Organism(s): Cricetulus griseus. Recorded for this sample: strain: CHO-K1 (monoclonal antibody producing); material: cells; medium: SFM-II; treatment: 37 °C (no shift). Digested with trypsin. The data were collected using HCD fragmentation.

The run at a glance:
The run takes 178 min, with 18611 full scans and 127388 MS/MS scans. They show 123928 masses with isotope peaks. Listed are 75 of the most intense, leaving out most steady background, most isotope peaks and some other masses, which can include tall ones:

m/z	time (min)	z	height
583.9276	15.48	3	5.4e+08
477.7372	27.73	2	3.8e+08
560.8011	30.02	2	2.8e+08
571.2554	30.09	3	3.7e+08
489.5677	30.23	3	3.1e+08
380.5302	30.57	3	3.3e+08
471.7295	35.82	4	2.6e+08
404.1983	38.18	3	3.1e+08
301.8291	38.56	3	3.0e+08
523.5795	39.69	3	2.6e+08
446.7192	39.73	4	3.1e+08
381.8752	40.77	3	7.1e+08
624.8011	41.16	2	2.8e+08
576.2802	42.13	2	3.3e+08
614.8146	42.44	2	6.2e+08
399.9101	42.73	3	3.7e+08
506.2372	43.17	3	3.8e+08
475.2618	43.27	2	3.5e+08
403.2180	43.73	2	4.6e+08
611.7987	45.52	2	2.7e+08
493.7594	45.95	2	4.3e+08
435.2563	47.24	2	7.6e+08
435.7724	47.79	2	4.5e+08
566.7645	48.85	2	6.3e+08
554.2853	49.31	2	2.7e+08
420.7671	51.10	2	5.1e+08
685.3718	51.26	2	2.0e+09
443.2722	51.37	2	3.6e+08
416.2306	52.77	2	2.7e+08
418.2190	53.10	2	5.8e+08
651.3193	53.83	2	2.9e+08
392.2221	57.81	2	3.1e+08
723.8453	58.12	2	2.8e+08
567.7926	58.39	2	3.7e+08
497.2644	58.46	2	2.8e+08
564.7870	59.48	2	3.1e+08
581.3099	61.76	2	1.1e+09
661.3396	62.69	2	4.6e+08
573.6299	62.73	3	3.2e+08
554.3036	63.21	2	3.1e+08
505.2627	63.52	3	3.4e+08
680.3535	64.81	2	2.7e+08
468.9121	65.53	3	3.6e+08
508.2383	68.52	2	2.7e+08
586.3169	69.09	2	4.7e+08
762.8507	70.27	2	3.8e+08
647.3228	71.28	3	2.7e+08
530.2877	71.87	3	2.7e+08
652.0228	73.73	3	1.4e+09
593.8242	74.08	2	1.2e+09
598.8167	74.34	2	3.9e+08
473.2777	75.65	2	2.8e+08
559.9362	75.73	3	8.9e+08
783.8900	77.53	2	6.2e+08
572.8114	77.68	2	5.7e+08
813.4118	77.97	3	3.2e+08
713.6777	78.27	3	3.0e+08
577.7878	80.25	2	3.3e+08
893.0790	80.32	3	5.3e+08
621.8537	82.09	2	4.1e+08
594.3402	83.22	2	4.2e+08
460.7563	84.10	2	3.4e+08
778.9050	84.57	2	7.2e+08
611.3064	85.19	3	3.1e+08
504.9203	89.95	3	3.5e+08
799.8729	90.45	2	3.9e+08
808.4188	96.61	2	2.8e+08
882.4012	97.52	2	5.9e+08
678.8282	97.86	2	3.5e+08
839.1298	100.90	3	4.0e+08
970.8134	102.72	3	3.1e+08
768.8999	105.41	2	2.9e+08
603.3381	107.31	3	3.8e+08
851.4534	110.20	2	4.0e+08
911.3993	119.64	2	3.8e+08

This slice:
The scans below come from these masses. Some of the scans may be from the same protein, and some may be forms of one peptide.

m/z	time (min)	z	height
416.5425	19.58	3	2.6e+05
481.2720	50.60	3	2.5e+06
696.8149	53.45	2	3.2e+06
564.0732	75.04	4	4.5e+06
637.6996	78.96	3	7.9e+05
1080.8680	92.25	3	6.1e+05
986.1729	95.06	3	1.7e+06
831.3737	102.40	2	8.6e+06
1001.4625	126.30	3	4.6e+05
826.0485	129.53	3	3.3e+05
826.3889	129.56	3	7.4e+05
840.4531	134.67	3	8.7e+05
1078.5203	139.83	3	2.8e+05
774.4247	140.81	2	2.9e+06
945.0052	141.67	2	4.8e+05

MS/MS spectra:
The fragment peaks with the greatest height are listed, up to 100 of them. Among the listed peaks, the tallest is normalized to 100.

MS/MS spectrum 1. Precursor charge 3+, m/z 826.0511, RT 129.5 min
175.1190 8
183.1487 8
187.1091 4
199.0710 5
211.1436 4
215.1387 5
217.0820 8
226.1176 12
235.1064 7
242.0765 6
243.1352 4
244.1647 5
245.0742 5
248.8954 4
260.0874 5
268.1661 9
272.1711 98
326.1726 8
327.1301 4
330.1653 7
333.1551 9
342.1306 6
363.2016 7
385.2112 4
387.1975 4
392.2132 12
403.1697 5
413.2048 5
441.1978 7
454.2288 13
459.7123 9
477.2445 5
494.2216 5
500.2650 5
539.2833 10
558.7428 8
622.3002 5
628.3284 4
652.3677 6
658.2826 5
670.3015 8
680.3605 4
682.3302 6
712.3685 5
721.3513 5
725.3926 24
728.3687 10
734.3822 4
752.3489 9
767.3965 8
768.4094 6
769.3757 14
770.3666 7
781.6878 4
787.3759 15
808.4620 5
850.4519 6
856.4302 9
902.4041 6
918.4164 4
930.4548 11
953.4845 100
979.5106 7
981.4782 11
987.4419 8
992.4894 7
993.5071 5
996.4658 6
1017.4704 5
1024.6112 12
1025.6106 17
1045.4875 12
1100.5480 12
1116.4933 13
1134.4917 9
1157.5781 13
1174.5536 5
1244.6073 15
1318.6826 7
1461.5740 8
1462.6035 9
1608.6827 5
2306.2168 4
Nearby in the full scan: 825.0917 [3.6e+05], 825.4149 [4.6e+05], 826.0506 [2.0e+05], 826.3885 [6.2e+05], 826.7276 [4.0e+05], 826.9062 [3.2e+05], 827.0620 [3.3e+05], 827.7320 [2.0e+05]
Putative peptide: (pyro)-QTEVETVM(ox)SEVSGFPMPQLDPR
Confidence: almost certain
Matched peaks: 175.1190 is y1 | 187.1091 is internal-VS | 199.0710 is internal-SE-H2O | 217.0820 is internal-SE | 226.1176 is internal-PQ | 272.1711 is y2 | 326.1726 is internal-LDP | 330.1653 is internal-TEV | 342.1306 is b3 | 363.2016 is y6(2+) | 387.1975 is y3 | 413.2048 is a4 | 441.1978 is b4 | 454.2288 is internal-PQLD | 477.2445 is y8(2+) | 725.3926 is y6 | 752.3489 is b7-H2O | 770.3666 is b7 | 856.4302 is y7 | 953.4845 is y8 | 1100.5480 is y9 | 1157.5781 is y10 | 1174.5536 is y21-NH3(2+) | 1244.6073 is y11

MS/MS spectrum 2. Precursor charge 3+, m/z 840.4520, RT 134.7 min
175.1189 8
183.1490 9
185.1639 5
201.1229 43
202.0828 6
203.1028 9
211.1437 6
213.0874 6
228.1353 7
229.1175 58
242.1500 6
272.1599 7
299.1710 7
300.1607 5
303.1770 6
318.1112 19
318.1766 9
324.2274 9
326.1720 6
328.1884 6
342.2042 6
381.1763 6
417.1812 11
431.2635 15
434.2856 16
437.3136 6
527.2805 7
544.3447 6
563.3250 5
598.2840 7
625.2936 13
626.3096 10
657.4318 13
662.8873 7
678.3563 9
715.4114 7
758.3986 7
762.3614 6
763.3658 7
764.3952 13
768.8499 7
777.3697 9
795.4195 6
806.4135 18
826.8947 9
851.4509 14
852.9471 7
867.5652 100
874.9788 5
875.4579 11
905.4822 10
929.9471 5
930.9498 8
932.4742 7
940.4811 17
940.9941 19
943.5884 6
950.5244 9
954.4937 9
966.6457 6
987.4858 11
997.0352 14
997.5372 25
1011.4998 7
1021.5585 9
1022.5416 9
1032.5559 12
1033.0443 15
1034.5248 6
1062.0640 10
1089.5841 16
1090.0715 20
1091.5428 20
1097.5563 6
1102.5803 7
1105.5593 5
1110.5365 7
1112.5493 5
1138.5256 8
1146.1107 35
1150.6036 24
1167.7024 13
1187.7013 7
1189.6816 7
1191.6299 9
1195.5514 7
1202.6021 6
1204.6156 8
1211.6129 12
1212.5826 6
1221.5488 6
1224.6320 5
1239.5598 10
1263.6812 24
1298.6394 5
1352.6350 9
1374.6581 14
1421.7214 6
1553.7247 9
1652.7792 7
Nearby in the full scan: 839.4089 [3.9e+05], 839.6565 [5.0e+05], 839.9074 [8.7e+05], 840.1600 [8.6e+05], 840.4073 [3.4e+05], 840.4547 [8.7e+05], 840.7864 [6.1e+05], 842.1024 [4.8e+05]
Putative peptide: VELNALMTDETISNVPILILGNK plus a sodium ion in place of a proton (+21.982 Da), site not determined
Confidence: highly likely
Matched peaks: 201.1229 is a2 | 229.1175 is b2 | 299.1710 is internal-LNA | 318.1766 is y3 | 324.2274 is internal-PIL | 342.2042 is b3 | 431.2635 is y4 | 434.2856 is y8(2+) | 437.3136 is internal-PILI | 527.2805 is b5 | 544.3447 is y5 | 657.4318 is y6 | 867.5652 is y8 | 874.9788 is y16(2+) | 940.4811 is y17(2+) | 966.6457 is y9 | 987.4858 is b9 | 997.0352 is y18(2+) | 997.5372 is y18(2+)+i | 1032.5559 is y19(2+) | 1089.5841 is y20(2+) | 1138.5256 is b10 | 1146.1107 is y21(2+) | 1167.7024 is y11 | 1221.5488 is b11-H2O | 1239.5598 is b11 | 1352.6350 is b12 | 1553.7247 is b14 | 1652.7792 is b15

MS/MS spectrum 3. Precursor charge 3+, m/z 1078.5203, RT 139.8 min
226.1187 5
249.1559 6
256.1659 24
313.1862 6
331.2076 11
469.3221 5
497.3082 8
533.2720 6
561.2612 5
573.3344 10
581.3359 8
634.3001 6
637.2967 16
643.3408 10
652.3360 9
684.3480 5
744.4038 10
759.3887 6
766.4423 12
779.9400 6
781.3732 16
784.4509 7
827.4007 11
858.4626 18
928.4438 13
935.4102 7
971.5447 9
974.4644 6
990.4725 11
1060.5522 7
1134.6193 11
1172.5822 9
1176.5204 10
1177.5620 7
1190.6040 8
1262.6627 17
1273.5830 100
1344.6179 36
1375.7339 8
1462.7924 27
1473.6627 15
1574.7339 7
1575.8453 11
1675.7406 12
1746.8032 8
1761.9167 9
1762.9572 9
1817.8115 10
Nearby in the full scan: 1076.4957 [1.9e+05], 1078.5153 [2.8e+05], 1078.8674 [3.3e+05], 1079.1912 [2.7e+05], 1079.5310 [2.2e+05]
Putative peptide: ALALGASTVMMGSLLAATTEAPGEYFFSDGVR
Confidence: highly likely
Matched peaks: 226.1187 is internal-APG | 256.1659 is b3 | 313.1862 is internal-ALGA | 331.2076 is y3 | 497.3082 is b6 | 533.2720 is y5 | 637.2967 is y11(2+) | 766.4423 is b9-H2O | 784.4509 is b9 | 827.4007 is y7 | 990.4725 is y8 | 1172.5822 is b13-H2O | 1176.5204 is y10 | 1190.6040 is b13 | 1273.5830 is y11 | 1344.6179 is y12 | 1473.6627 is y13 | 1574.7339 is y14 | 1675.7406 is y15 | 1746.8032 is y16 | 1817.8115 is y17

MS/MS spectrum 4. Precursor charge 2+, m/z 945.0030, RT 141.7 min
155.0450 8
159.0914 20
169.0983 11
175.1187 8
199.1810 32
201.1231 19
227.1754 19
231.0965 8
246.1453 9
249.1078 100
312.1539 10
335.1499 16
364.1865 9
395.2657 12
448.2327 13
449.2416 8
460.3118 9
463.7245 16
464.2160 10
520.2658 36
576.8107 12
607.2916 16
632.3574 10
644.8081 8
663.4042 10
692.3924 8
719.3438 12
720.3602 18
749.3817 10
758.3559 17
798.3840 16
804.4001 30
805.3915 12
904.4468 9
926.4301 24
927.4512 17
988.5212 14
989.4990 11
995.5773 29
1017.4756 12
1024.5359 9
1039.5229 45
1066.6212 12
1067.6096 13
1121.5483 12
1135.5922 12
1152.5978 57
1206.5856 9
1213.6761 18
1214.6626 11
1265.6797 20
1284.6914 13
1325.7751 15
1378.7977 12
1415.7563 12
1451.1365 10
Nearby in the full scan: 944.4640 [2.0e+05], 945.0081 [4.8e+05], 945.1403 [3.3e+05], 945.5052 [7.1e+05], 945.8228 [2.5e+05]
Putative peptide: IIPALSNWEQILYVTE
Confidence: highly likely
Matched peaks: 159.0914 is immonium W | 199.1810 is a2 | 227.1754 is b2 | 231.0965 is y2-H2O | 249.1078 is y2 | 364.1865 is internal-YVT | 395.2657 is b4 | 692.3924 is b7-NH3 | 1024.5359 is b9 | 1135.5922 is b10-NH3 | 1152.5978 is b10 | 1265.6797 is b11 | 1378.7977 is b12

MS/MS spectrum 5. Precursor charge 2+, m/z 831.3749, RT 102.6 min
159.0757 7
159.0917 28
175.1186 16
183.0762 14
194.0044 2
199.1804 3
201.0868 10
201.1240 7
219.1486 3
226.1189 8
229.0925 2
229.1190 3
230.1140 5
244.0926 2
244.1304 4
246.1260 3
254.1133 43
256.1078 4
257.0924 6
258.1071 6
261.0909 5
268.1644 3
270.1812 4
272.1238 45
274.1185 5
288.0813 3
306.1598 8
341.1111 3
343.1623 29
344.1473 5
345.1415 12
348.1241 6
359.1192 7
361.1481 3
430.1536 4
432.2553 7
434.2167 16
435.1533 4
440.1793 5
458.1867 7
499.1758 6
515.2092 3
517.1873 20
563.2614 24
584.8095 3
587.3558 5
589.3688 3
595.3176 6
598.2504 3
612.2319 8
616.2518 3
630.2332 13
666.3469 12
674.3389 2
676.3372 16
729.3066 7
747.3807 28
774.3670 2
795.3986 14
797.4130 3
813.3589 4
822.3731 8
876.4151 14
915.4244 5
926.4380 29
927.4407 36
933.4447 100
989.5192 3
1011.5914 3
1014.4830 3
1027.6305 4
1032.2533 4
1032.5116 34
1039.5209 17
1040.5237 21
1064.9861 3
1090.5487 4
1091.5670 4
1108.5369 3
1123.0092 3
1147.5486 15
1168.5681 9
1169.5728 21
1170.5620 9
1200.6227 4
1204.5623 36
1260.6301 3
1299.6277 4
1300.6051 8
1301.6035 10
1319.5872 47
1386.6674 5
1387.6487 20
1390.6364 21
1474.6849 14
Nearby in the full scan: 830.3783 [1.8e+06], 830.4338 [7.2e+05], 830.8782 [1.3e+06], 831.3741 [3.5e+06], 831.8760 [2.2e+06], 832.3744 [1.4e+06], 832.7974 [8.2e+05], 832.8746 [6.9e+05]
Putative peptide: (ac)-ASAADGDVGEALEQMR
Confidence: almost certain
Matched peaks: 159.0757 is internal-SA | 175.1186 is y1 | 183.0762 is b2-H2O | 201.0868 is b2 | 230.1140 is internal-SAA | 244.0926 is internal-ADG | 244.1304 is a3 | 254.1133 is b3-H2O | 258.1071 is internal-EQ | 272.1238 is b3 | 288.0813 is internal-DGD | 306.1598 is y2 | 343.1623 is b4 | 345.1415 is internal-SAAD | 359.1192 is internal-ADGD | 434.2167 is y3 | 440.1793 is b5-H2O | 458.1867 is b5 | 515.2092 is b6 | 563.2614 is y4 | 612.2319 is b7-H2O | 630.2332 is b7 | 676.3372 is y5 | 729.3066 is b8 | 747.3807 is y6 | 822.3731 is precursor-H2O(2+) | 876.4151 is y7 | 915.4244 is y8-H2O | 933.4447 is y8 | 1032.5116 is y9 | 1147.5486 is y10 | 1204.5623 is y11 | 1319.5872 is y12 | 1390.6364 is y13

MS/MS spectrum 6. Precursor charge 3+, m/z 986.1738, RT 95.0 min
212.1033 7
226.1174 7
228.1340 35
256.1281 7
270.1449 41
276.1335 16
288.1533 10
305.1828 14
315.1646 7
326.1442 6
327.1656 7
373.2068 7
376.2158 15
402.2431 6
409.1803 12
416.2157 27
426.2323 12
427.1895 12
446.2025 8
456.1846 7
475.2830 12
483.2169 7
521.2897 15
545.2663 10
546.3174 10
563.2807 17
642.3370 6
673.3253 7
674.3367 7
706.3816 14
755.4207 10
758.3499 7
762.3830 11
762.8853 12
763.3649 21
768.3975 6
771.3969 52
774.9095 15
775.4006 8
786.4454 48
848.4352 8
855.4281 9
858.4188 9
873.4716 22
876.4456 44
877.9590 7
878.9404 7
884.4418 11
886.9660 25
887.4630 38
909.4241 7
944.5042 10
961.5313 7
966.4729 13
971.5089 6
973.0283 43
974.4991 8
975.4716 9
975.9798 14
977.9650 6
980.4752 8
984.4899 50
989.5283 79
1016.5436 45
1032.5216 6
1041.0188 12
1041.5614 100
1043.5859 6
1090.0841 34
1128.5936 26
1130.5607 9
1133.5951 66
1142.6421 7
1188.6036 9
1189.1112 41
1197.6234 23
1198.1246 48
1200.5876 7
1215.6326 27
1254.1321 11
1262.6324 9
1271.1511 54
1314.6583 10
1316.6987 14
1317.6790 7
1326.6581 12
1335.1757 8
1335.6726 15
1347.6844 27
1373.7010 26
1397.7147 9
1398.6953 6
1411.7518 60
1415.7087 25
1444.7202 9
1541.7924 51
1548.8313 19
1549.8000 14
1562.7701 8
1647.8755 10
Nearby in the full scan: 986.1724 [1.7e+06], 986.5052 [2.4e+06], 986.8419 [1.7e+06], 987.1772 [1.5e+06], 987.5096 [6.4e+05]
Putative peptide: TSVQFQSFSPTVVHPGDLQNQLAVQTK
Confidence: almost certain
Matched peaks: 270.1449 is b3-H2O | 288.1533 is b3 | 315.1646 is internal-SVQ | 376.2158 is y3 | 416.2157 is b4 | 475.2830 is y4 | 545.2663 is b5-H2O | 546.3174 is y5 | 563.2807 is b5 | 673.3253 is b6-H2O | 706.3816 is y13(2+) | 774.9095 is y14(2+) | 973.0283 is y18(2+) | 1016.5436 is y19(2+) | 1090.0841 is y20(2+) | 1133.5951 is y21(2+) | 1142.6421 is y10 | 1188.6036 is y22-H2O(2+) | 1189.1112 is y22-NH3(2+) | 1197.6234 is y22(2+) | 1198.1246 is y22(2+)+i | 1262.6324 is y23-NH3(2+) | 1271.1511 is y23(2+) | 1326.6581 is y24-NH3(2+) | 1335.1757 is y24(2+) | 1335.6726 is y24(2+)+i | 1411.7518 is y13 | 1548.8313 is y14 | 1647.8755 is y15
Likely co-fragmented peptide: SFGDKDLILPNGGTPAGTSSPASPSSLLNR [z=3] - 402.2431 is y3 | 763.3649 is b7 | 786.4454 is y7 | 873.4716 is y8 | 876.4456 is b8 | 989.5283 is b9 | 1041.5614 is y10 | 1128.5936 is y11 | 1215.6326 is y12 | 1314.6583 is b13 | 1373.7010 is y14 | 1415.7087 is b14 | 1541.7924 is y16

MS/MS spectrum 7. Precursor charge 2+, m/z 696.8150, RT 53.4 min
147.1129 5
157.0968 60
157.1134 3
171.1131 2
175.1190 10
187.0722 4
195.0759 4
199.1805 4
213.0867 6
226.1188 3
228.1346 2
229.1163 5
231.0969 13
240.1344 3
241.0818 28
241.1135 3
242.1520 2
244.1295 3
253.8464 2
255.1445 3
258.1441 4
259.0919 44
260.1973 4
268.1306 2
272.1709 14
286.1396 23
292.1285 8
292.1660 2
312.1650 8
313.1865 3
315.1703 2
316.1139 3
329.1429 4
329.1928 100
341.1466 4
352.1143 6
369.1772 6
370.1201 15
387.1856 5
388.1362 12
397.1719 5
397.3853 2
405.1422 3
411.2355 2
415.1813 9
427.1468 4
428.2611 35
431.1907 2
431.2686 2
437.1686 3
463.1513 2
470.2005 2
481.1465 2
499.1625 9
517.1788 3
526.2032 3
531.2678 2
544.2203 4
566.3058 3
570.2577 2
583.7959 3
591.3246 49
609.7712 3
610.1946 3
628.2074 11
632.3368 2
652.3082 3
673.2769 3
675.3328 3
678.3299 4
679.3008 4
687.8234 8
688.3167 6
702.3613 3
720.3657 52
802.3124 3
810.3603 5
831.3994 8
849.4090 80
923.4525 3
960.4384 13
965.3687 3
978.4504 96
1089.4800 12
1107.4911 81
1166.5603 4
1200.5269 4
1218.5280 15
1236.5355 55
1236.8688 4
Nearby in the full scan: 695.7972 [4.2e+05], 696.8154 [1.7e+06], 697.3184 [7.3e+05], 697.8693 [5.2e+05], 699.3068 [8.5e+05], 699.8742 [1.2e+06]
Putative peptide: GVEEEEEYVGPR
Confidence: almost certain
Matched peaks: 157.0968 is b2 | 175.1190 is y1 | 229.1163 is internal-VE | 231.0969 is internal-EE-CO | 241.0818 is internal-EE-H2O | 255.1445 is y2-NH3 | 258.1441 is a3 | 259.0919 is internal-EE | 268.1306 is b3-H2O | 272.1709 is y2 | 286.1396 is b3 | 312.1650 is y3-NH3 | 329.1928 is y3 | 387.1856 is a4 | 388.1362 is internal-EEE | 397.1719 is b4-H2O | 411.2355 is y4-NH3 | 415.1813 is b4 | 428.2611 is y4 | 517.1788 is internal-EEEE | 544.2203 is b5 | 591.3246 is y5 | 609.7712 is y10-H2O(2+) | 702.3613 is y6-H2O | 720.3657 is y6 | 802.3124 is b7 | 831.3994 is y7-H2O | 849.4090 is y7 | 960.4384 is y8-H2O | 965.3687 is b8 | 978.4504 is y8 | 1089.4800 is y9-H2O | 1107.4911 is y9 | 1236.5355 is y10

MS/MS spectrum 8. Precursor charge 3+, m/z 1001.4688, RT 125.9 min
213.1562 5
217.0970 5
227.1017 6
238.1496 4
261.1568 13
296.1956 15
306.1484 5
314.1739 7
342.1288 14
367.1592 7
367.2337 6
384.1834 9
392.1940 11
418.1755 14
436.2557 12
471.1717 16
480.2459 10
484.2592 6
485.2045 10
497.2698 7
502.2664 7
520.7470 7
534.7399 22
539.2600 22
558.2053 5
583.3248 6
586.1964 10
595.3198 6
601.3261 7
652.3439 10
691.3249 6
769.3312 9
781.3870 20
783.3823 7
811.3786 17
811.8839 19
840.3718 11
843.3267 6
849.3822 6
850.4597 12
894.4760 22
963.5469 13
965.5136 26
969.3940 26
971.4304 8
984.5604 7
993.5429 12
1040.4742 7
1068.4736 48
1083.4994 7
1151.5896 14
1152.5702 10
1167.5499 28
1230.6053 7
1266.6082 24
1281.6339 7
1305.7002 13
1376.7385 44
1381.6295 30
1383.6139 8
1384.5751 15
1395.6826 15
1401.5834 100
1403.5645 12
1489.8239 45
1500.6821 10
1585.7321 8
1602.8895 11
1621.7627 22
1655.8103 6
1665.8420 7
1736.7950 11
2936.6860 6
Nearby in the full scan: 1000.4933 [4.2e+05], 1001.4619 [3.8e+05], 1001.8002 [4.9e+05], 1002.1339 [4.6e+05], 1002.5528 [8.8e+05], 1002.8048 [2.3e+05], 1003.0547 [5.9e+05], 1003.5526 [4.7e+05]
Putative peptide: MTGVDHQAEVVVDPEDEWAIEIFMNK
Confidence: almost certain
Matched peaks: 227.1017 is internal-PE | 261.1568 is y2 | 342.1288 is internal-DPE | 392.1940 is y3 | 471.1717 is internal-PEDE | 485.2045 is b9(2+) | 534.7399 is b10(2+) | 539.2600 is y4 | 652.3439 is y5 | 691.3249 is b13(2+) | 769.3312 is b7 | 781.3870 is y6 | 811.3786 is y13(2+) | 811.8839 is y13(2+)+i | 840.3718 is b8 | 894.4760 is y7 | 965.5136 is y8 | 969.3940 is b9 | 1040.4742 is a10 | 1068.4736 is b10 | 1151.5896 is y9 | 1167.5499 is b11 | 1266.6082 is b12 | 1381.6295 is b13 | 1395.6826 is y11 | 1621.7627 is y13 | 1736.7950 is y14

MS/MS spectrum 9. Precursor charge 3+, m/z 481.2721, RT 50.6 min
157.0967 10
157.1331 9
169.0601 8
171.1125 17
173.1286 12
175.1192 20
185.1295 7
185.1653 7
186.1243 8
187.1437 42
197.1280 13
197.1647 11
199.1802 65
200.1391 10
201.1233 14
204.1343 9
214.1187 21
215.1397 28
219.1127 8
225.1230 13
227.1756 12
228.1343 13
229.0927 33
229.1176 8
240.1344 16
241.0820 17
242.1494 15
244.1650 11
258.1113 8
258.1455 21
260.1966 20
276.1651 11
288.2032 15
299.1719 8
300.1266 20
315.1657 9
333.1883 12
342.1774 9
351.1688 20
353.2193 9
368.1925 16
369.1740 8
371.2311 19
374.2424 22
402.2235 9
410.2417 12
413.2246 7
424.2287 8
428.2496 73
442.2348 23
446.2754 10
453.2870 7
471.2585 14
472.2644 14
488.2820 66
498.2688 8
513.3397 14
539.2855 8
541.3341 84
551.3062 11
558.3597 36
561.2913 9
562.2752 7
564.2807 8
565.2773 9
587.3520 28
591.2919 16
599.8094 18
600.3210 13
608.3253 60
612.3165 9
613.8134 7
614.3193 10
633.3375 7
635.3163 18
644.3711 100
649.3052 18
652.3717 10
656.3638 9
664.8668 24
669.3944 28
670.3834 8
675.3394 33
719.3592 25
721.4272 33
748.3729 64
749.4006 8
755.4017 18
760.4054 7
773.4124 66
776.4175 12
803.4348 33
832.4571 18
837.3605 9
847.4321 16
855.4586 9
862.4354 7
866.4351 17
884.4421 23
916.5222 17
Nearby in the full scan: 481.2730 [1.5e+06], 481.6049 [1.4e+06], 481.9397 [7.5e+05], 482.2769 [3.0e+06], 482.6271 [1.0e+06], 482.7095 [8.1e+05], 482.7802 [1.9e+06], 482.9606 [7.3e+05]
Putative peptide: LINNAIKNDLASR
Confidence: almost certain
Matched peaks: 175.1192 is y1 | 199.1802 is a2 | 227.1756 is b2 | 333.1883 is y3 | 402.2235 is y7(2+) | 446.2754 is y4 | 551.3062 is y10(2+) | 561.2913 is y5 | 599.8094 is y11-NH3(2+) | 608.3253 is y11(2+) | 656.3638 is y12-NH3(2+) | 664.8668 is y12(2+) | 675.3394 is y6 | 803.4348 is y7 | 916.5222 is y8
Likely co-fragmented peptide: KELGLQEGVNNLK [z=3] - 258.1455 is b2 | 260.1966 is y2 | 371.2311 is b3 | 374.2424 is y3 | 428.2496 is b4 | 488.2820 is y4 | 541.3341 is b5 | 587.3520 is y5 | 644.3711 is y6 | 669.3944 is b6 | 773.4124 is y7 | 855.4586 is b8

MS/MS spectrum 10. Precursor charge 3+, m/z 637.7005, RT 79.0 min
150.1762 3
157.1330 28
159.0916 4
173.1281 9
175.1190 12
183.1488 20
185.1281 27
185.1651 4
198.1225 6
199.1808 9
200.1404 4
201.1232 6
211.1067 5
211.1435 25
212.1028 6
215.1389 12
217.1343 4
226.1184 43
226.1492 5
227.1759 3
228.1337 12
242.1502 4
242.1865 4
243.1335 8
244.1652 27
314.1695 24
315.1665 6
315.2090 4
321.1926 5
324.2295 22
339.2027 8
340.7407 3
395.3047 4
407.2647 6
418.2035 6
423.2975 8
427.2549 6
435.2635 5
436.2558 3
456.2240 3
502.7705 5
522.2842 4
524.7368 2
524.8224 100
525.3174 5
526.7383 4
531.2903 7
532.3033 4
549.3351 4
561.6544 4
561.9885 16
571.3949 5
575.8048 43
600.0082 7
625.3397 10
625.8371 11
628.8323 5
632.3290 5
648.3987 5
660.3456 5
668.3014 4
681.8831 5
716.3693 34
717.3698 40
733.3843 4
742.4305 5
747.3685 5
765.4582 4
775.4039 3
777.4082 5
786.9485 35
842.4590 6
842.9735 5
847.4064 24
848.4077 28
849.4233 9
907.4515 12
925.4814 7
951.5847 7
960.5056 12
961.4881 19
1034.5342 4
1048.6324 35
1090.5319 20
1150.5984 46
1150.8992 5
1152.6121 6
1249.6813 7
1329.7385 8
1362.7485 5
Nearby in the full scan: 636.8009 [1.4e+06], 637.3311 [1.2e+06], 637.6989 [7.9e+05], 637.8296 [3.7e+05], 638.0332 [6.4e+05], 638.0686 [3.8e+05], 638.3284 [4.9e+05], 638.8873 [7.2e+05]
Putative peptide: LPQPLIVPQC(cam)HTVLAPK
Confidence: almost certain
Matched peaks: 183.1488 is a2 | 211.1435 is b2 | 244.1652 is y2 | 321.1926 is b3-H2O | 324.2295 is internal-PLI | 339.2027 is b3 | 423.2975 is internal-PLIV | 436.2558 is b4 | 532.3033 is b5-NH3 | 549.3351 is b5 | 575.8048 is y10(2+) | 600.0082 is y16(3+) | 625.3397 is y11(2+) | 625.8371 is y11(2+)+i | 681.8831 is y12(2+) | 765.4582 is y7 | 786.9485 is y14(2+) | 842.4590 is y15-NH3(2+) | 925.4814 is y8 | 1150.5984 is y10 | 1249.6813 is y11 | 1362.7485 is y12

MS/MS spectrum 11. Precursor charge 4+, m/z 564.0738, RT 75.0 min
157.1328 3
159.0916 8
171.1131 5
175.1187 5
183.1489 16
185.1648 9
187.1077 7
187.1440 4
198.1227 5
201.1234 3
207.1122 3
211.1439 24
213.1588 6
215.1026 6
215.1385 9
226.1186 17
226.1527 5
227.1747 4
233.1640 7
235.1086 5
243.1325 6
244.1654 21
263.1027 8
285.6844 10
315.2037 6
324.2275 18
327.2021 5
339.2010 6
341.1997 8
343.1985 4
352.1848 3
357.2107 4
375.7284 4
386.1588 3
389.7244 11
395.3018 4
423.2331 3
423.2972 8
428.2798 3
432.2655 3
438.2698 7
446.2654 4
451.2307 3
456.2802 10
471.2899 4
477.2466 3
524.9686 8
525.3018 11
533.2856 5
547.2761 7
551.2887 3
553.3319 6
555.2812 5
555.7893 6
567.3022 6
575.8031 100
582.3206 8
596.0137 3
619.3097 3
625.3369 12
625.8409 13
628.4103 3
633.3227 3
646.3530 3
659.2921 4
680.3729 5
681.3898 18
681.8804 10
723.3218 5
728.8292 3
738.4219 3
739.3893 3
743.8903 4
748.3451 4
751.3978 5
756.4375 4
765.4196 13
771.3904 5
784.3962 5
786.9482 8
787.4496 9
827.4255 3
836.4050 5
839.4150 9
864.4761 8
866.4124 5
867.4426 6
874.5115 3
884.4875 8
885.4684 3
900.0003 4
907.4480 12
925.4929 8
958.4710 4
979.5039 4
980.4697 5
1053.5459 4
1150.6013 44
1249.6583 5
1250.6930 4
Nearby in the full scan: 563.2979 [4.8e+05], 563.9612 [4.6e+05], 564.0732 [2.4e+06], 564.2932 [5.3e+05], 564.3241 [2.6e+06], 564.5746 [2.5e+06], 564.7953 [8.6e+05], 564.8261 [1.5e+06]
Against scan 10, the neutral mass is about 342.19 Da heavier. Shared peaks include that scan's y2, y8, y10, y10(2+), y11, y11(2+), y12(2+) and y14(2+). Shifted by that mass: scan 10's b2 to 553.3319 (b5 here), b3 to 681.3898 (b6 here).
Putative peptide: VDKLPQPLIVPQC(cam)HTVLAPK
Confidence: almost certain
Matched peaks: 183.1489 is internal-LP-CO | 185.1648 is internal-IV-CO | 187.1077 is a2 | 198.1227 is internal-PQ-CO | 201.1234 is internal-TV | 211.1439 is internal-LP | 213.1588 is internal-IV | 215.1026 is b2 | 226.1186 is internal-PQ | 226.1527 is y2-H2O | 227.1747 is internal-LI | 244.1654 is y2 | 315.2037 is y3 | 324.2275 is internal-PLI | 339.2010 is internal-LPQ | 341.1997 is b6(2+) | 343.1985 is b3 | 357.2107 is internal-DKL | 389.7244 is b7(2+) | 423.2972 is internal-PLIV | 428.2798 is y4 | 438.2698 is b4-H2O | 446.2654 is b8(2+) | 456.2802 is b4 | 524.9686 is y14(3+) | 525.3018 is y14(3+)+i | 553.3319 is b5 | 575.8031 is y10(2+) | 625.3369 is y11(2+) | 625.8409 is y11(2+)+i | 628.4103 is y6 | 681.3898 is b6 | 681.8804 is y12(2+) | 723.3218 is internal-PQC(cam)HTV | 738.4219 is y13(2+) | 786.9482 is y14(2+) | 787.4496 is y14(2+)+i | 874.5115 is b8-NH3 | 925.4929 is y8 | 1053.5459 is y9 | 1150.6013 is y10 | 1249.6583 is y11

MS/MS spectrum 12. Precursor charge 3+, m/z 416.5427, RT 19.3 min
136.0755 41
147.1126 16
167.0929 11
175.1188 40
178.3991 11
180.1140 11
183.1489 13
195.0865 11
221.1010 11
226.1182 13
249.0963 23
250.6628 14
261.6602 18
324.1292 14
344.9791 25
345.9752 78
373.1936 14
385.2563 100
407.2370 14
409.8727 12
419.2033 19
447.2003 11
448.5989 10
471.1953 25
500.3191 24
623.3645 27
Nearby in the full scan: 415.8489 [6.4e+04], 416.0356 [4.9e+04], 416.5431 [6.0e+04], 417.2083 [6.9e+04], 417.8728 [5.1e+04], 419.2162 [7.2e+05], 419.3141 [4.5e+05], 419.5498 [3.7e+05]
Putative peptide: GHEFYNPQKK
Confidence: almost certain
Matched peaks: 136.0755 is immonium Y | 147.1126 is y1 | 167.0929 is a2 | 195.0865 is b2 | 250.6628 is y4(2+) | 324.1292 is b3 | 385.2563 is y3-H2O | 471.1953 is b4 | 500.3191 is y4

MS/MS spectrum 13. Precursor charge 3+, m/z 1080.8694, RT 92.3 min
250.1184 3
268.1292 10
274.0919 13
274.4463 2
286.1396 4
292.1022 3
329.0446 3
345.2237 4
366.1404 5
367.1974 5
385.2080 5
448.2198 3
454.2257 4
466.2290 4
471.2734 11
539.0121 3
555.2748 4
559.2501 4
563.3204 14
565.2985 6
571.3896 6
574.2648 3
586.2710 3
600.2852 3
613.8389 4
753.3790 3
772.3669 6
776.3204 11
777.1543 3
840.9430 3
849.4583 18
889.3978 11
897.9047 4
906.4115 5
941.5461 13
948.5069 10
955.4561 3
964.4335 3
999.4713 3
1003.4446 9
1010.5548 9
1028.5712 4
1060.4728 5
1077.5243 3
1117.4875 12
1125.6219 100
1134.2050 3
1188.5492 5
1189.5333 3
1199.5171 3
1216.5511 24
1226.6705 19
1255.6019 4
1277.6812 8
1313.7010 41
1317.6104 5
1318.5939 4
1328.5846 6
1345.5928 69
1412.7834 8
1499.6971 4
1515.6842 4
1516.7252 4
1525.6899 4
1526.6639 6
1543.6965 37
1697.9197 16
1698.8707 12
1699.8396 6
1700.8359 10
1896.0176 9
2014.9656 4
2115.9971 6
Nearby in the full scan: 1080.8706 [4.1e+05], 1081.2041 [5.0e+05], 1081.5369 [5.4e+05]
Putative peptide: RDTSNSDINGGVEPTPSTVSTPSPSADLLGLR
Confidence: almost certain
Matched peaks: 268.1292 is internal-GVE-H2O | 286.1396 is internal-GVE | 345.2237 is y3 | 385.2080 is internal-PSTV | 471.2734 is y9(2+) | 559.2501 is b11(2+) | 563.3204 is y11(2+) | 571.3896 is y5 | 574.2648 is b5 | 613.8389 is y12(2+) | 772.3669 is b15(2+) | 776.3204 is b7 | 840.9430 is y17-NH3(2+) | 849.4583 is y17(2+) | 889.3978 is b8 | 906.4115 is b18-NH3(2+) | 941.5461 is y9 | 948.5069 is y19(2+) | 955.4561 is b19-H2O(2+) | 999.4713 is b20-NH3(2+) | 1003.4446 is b9 | 1010.5548 is y10-H2O | 1028.5712 is y10 | 1060.4728 is b10 | 1117.4875 is b11 | 1125.6219 is y11 | 1199.5171 is b12-NH3 | 1216.5511 is b12 | 1226.6705 is y12 | 1313.7010 is y13 | 1317.6104 is a13 | 1328.5846 is b13-NH3 | 1345.5928 is b13 | 1412.7834 is y14 | 1525.6899 is b15-H2O | 1526.6639 is b15-NH3 | 1543.6965 is b15 | 1697.9197 is y17 | 1896.0176 is y19 | 2014.9656 is b20 | 2115.9971 is b21

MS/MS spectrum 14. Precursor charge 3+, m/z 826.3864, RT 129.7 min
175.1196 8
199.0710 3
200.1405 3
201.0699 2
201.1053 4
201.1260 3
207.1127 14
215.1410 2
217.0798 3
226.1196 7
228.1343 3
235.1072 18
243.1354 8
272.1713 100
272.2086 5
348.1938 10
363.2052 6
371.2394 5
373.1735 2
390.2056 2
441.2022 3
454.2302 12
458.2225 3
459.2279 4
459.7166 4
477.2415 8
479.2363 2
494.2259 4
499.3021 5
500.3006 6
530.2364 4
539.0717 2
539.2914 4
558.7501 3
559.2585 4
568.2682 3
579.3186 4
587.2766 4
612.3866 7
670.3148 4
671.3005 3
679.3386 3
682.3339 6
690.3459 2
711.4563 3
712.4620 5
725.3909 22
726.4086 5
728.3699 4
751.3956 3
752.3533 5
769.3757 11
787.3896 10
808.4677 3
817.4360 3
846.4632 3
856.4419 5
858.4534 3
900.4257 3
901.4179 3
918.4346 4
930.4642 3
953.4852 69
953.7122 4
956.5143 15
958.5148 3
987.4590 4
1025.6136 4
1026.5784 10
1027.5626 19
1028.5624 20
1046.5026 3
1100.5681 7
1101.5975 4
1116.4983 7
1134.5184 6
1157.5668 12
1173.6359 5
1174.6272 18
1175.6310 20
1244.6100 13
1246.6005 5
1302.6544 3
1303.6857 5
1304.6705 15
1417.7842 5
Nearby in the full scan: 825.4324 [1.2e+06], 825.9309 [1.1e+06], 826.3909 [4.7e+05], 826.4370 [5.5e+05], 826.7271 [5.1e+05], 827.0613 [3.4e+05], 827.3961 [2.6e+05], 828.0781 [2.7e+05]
Compared with scan 1, this peptide measures about 1.01 Da heavier. The peaks in common include that scan's y6, y6(2+), y7, y8, y8(2+), y9, y10 and y11.
Putative peptide: QTEVETVMSEVSGFPMPQLDPR
Confidence: highly likely
Matched peaks: 175.1196 is y1 | 201.1260 is internal-TV | 226.1196 is internal-PQ | 272.1713 is y2 | 363.2052 is y6(2+) | 373.1735 is internal-EVSG | 441.2022 is b4-NH3 | 454.2302 is internal-PQLD | 458.2225 is b4 | 477.2415 is y8(2+) | 587.2766 is b5 | 670.3148 is b6-H2O | 671.3005 is b6-NH3 | 725.3909 is y6 | 769.3757 is b7-H2O | 787.3896 is b7 | 856.4419 is y7 | 900.4257 is b8-H2O | 918.4346 is b8 | 953.4852 is y8 | 987.4590 is b9-H2O | 1100.5681 is y9 | 1116.4983 is b10-H2O | 1134.5184 is b10 | 1157.5668 is y10 | 1244.6100 is y11

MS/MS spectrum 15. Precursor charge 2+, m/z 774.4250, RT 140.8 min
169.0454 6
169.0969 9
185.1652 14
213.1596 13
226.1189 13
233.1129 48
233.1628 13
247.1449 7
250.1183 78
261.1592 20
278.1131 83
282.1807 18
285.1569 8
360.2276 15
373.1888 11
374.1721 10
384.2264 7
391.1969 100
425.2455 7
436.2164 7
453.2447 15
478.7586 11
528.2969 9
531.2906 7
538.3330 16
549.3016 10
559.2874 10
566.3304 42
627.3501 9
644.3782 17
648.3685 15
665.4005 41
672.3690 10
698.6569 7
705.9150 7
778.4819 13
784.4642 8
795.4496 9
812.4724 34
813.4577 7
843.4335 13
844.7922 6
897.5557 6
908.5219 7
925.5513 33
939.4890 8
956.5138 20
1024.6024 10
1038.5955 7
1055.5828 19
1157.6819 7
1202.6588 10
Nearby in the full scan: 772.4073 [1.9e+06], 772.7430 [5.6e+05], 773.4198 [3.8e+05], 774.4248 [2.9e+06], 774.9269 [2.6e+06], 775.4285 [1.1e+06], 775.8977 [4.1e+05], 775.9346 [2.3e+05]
Putative peptide: NYLPAINGIVFLVD
Confidence: almost certain
Matched peaks: 169.0969 is internal-PA | 185.1652 is internal-IV-CO | 213.1596 is internal-IV | 233.1129 is y2 | 233.1628 is internal-FL-CO | 247.1449 is internal-VF | 250.1183 is a2 | 261.1592 is internal-FL | 278.1131 is b2 | 282.1807 is internal-LPA | 285.1569 is internal-ING | 360.2276 is internal-IVF | 373.1888 is b3-H2O | 374.1721 is b3-NH3 | 384.2264 is internal-NGIV | 391.1969 is b3 | 453.2447 is internal-PAING | 531.2906 is a5 | 559.2874 is b5 | 566.3304 is internal-PAINGI | 644.3782 is a6 | 672.3690 is b6 | 843.4335 is b8 | 939.4890 is b9-NH3 | 956.5138 is b9 | 1055.5828 is b10 | 1202.6588 is b11

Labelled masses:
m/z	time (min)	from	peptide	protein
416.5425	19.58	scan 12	GHEFYNPQKK	Rae1
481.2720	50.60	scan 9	LINNAIKNDLASR	Ap2a1
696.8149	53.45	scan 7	GVEEEEEYVGPR	Bystin isoform X2 (A0A9J7F7U7)
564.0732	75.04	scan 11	VDKLPQPLIVPQC(cam)HTVLAPK	FTSJ1
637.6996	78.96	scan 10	LPQPLIVPQC(cam)HTVLAPK	FTSJ1
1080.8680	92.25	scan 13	RDTSNSDINGGVEPTPSTVSTPSPSADLLGLR	Ap2a1
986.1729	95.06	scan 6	TSVQFQSFSPTVVHPGDLQNQLAVQTK	Ap2a1
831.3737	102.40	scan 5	(ac)-ASAADGDVGEALEQMR	Lysophospholipid acyltransferase 5 (G3GUQ8)
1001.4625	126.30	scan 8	MTGVDHQAEVVVDPEDEWAIEIFMNK	Bystin isoform X2 (A0A9J7F7U7)
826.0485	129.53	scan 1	(pyro)-QTEVETVM(ox)SEVSGFPMPQLDPR	Bystin isoform X2 (A0A9J7F7U7)
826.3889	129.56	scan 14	QTEVETVMSEVSGFPMPQLDPR	Bystin isoform X2 (A0A9J7F7U7)
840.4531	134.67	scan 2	VELNALMTDETISNVPILILGNK + a sodium ion in place of a proton (+21.982 Da) (site open)	Sar1a
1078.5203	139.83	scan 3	ALALGASTVMMGSLLAATTEAPGEYFFSDGVR	Impdh1
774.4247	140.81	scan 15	NYLPAINGIVFLVD	Sar1a
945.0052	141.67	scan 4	IIPALSNWEQILYVTE	Bystin isoform X2 (A0A9J7F7U7)

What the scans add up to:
- Scans 1, 4, 7, 8 and 14: 4 peptides of Bystin isoform X2 (LOC100772765, A0A9J7F7U7). These scans cover residues 41-52, 113-138, 158-179 and 205-220 of its 436 residues.
- Scans 2 and 15: 2 peptides of small monomeric GTPase (Sar1a, A0A8C2M9W6). These scans cover residues 88-101 and 113-135 of its 198 residues.
- Scans 6, 9 and 13: 3 peptides of AP-2 complex subunit alpha (Ap2a1, A0A8C2QD33). These scans cover residues 111-123, 633-664 and 784-810 of its 977 residues.
- Scans 10 and 11: 2 peptides of Putative tRNA (cytidine(32)/guanosine(34)-2'-O)-methyltransferase (FTSJ1, A0A061I111). These scans cover residues 392-411 of its 422 residues.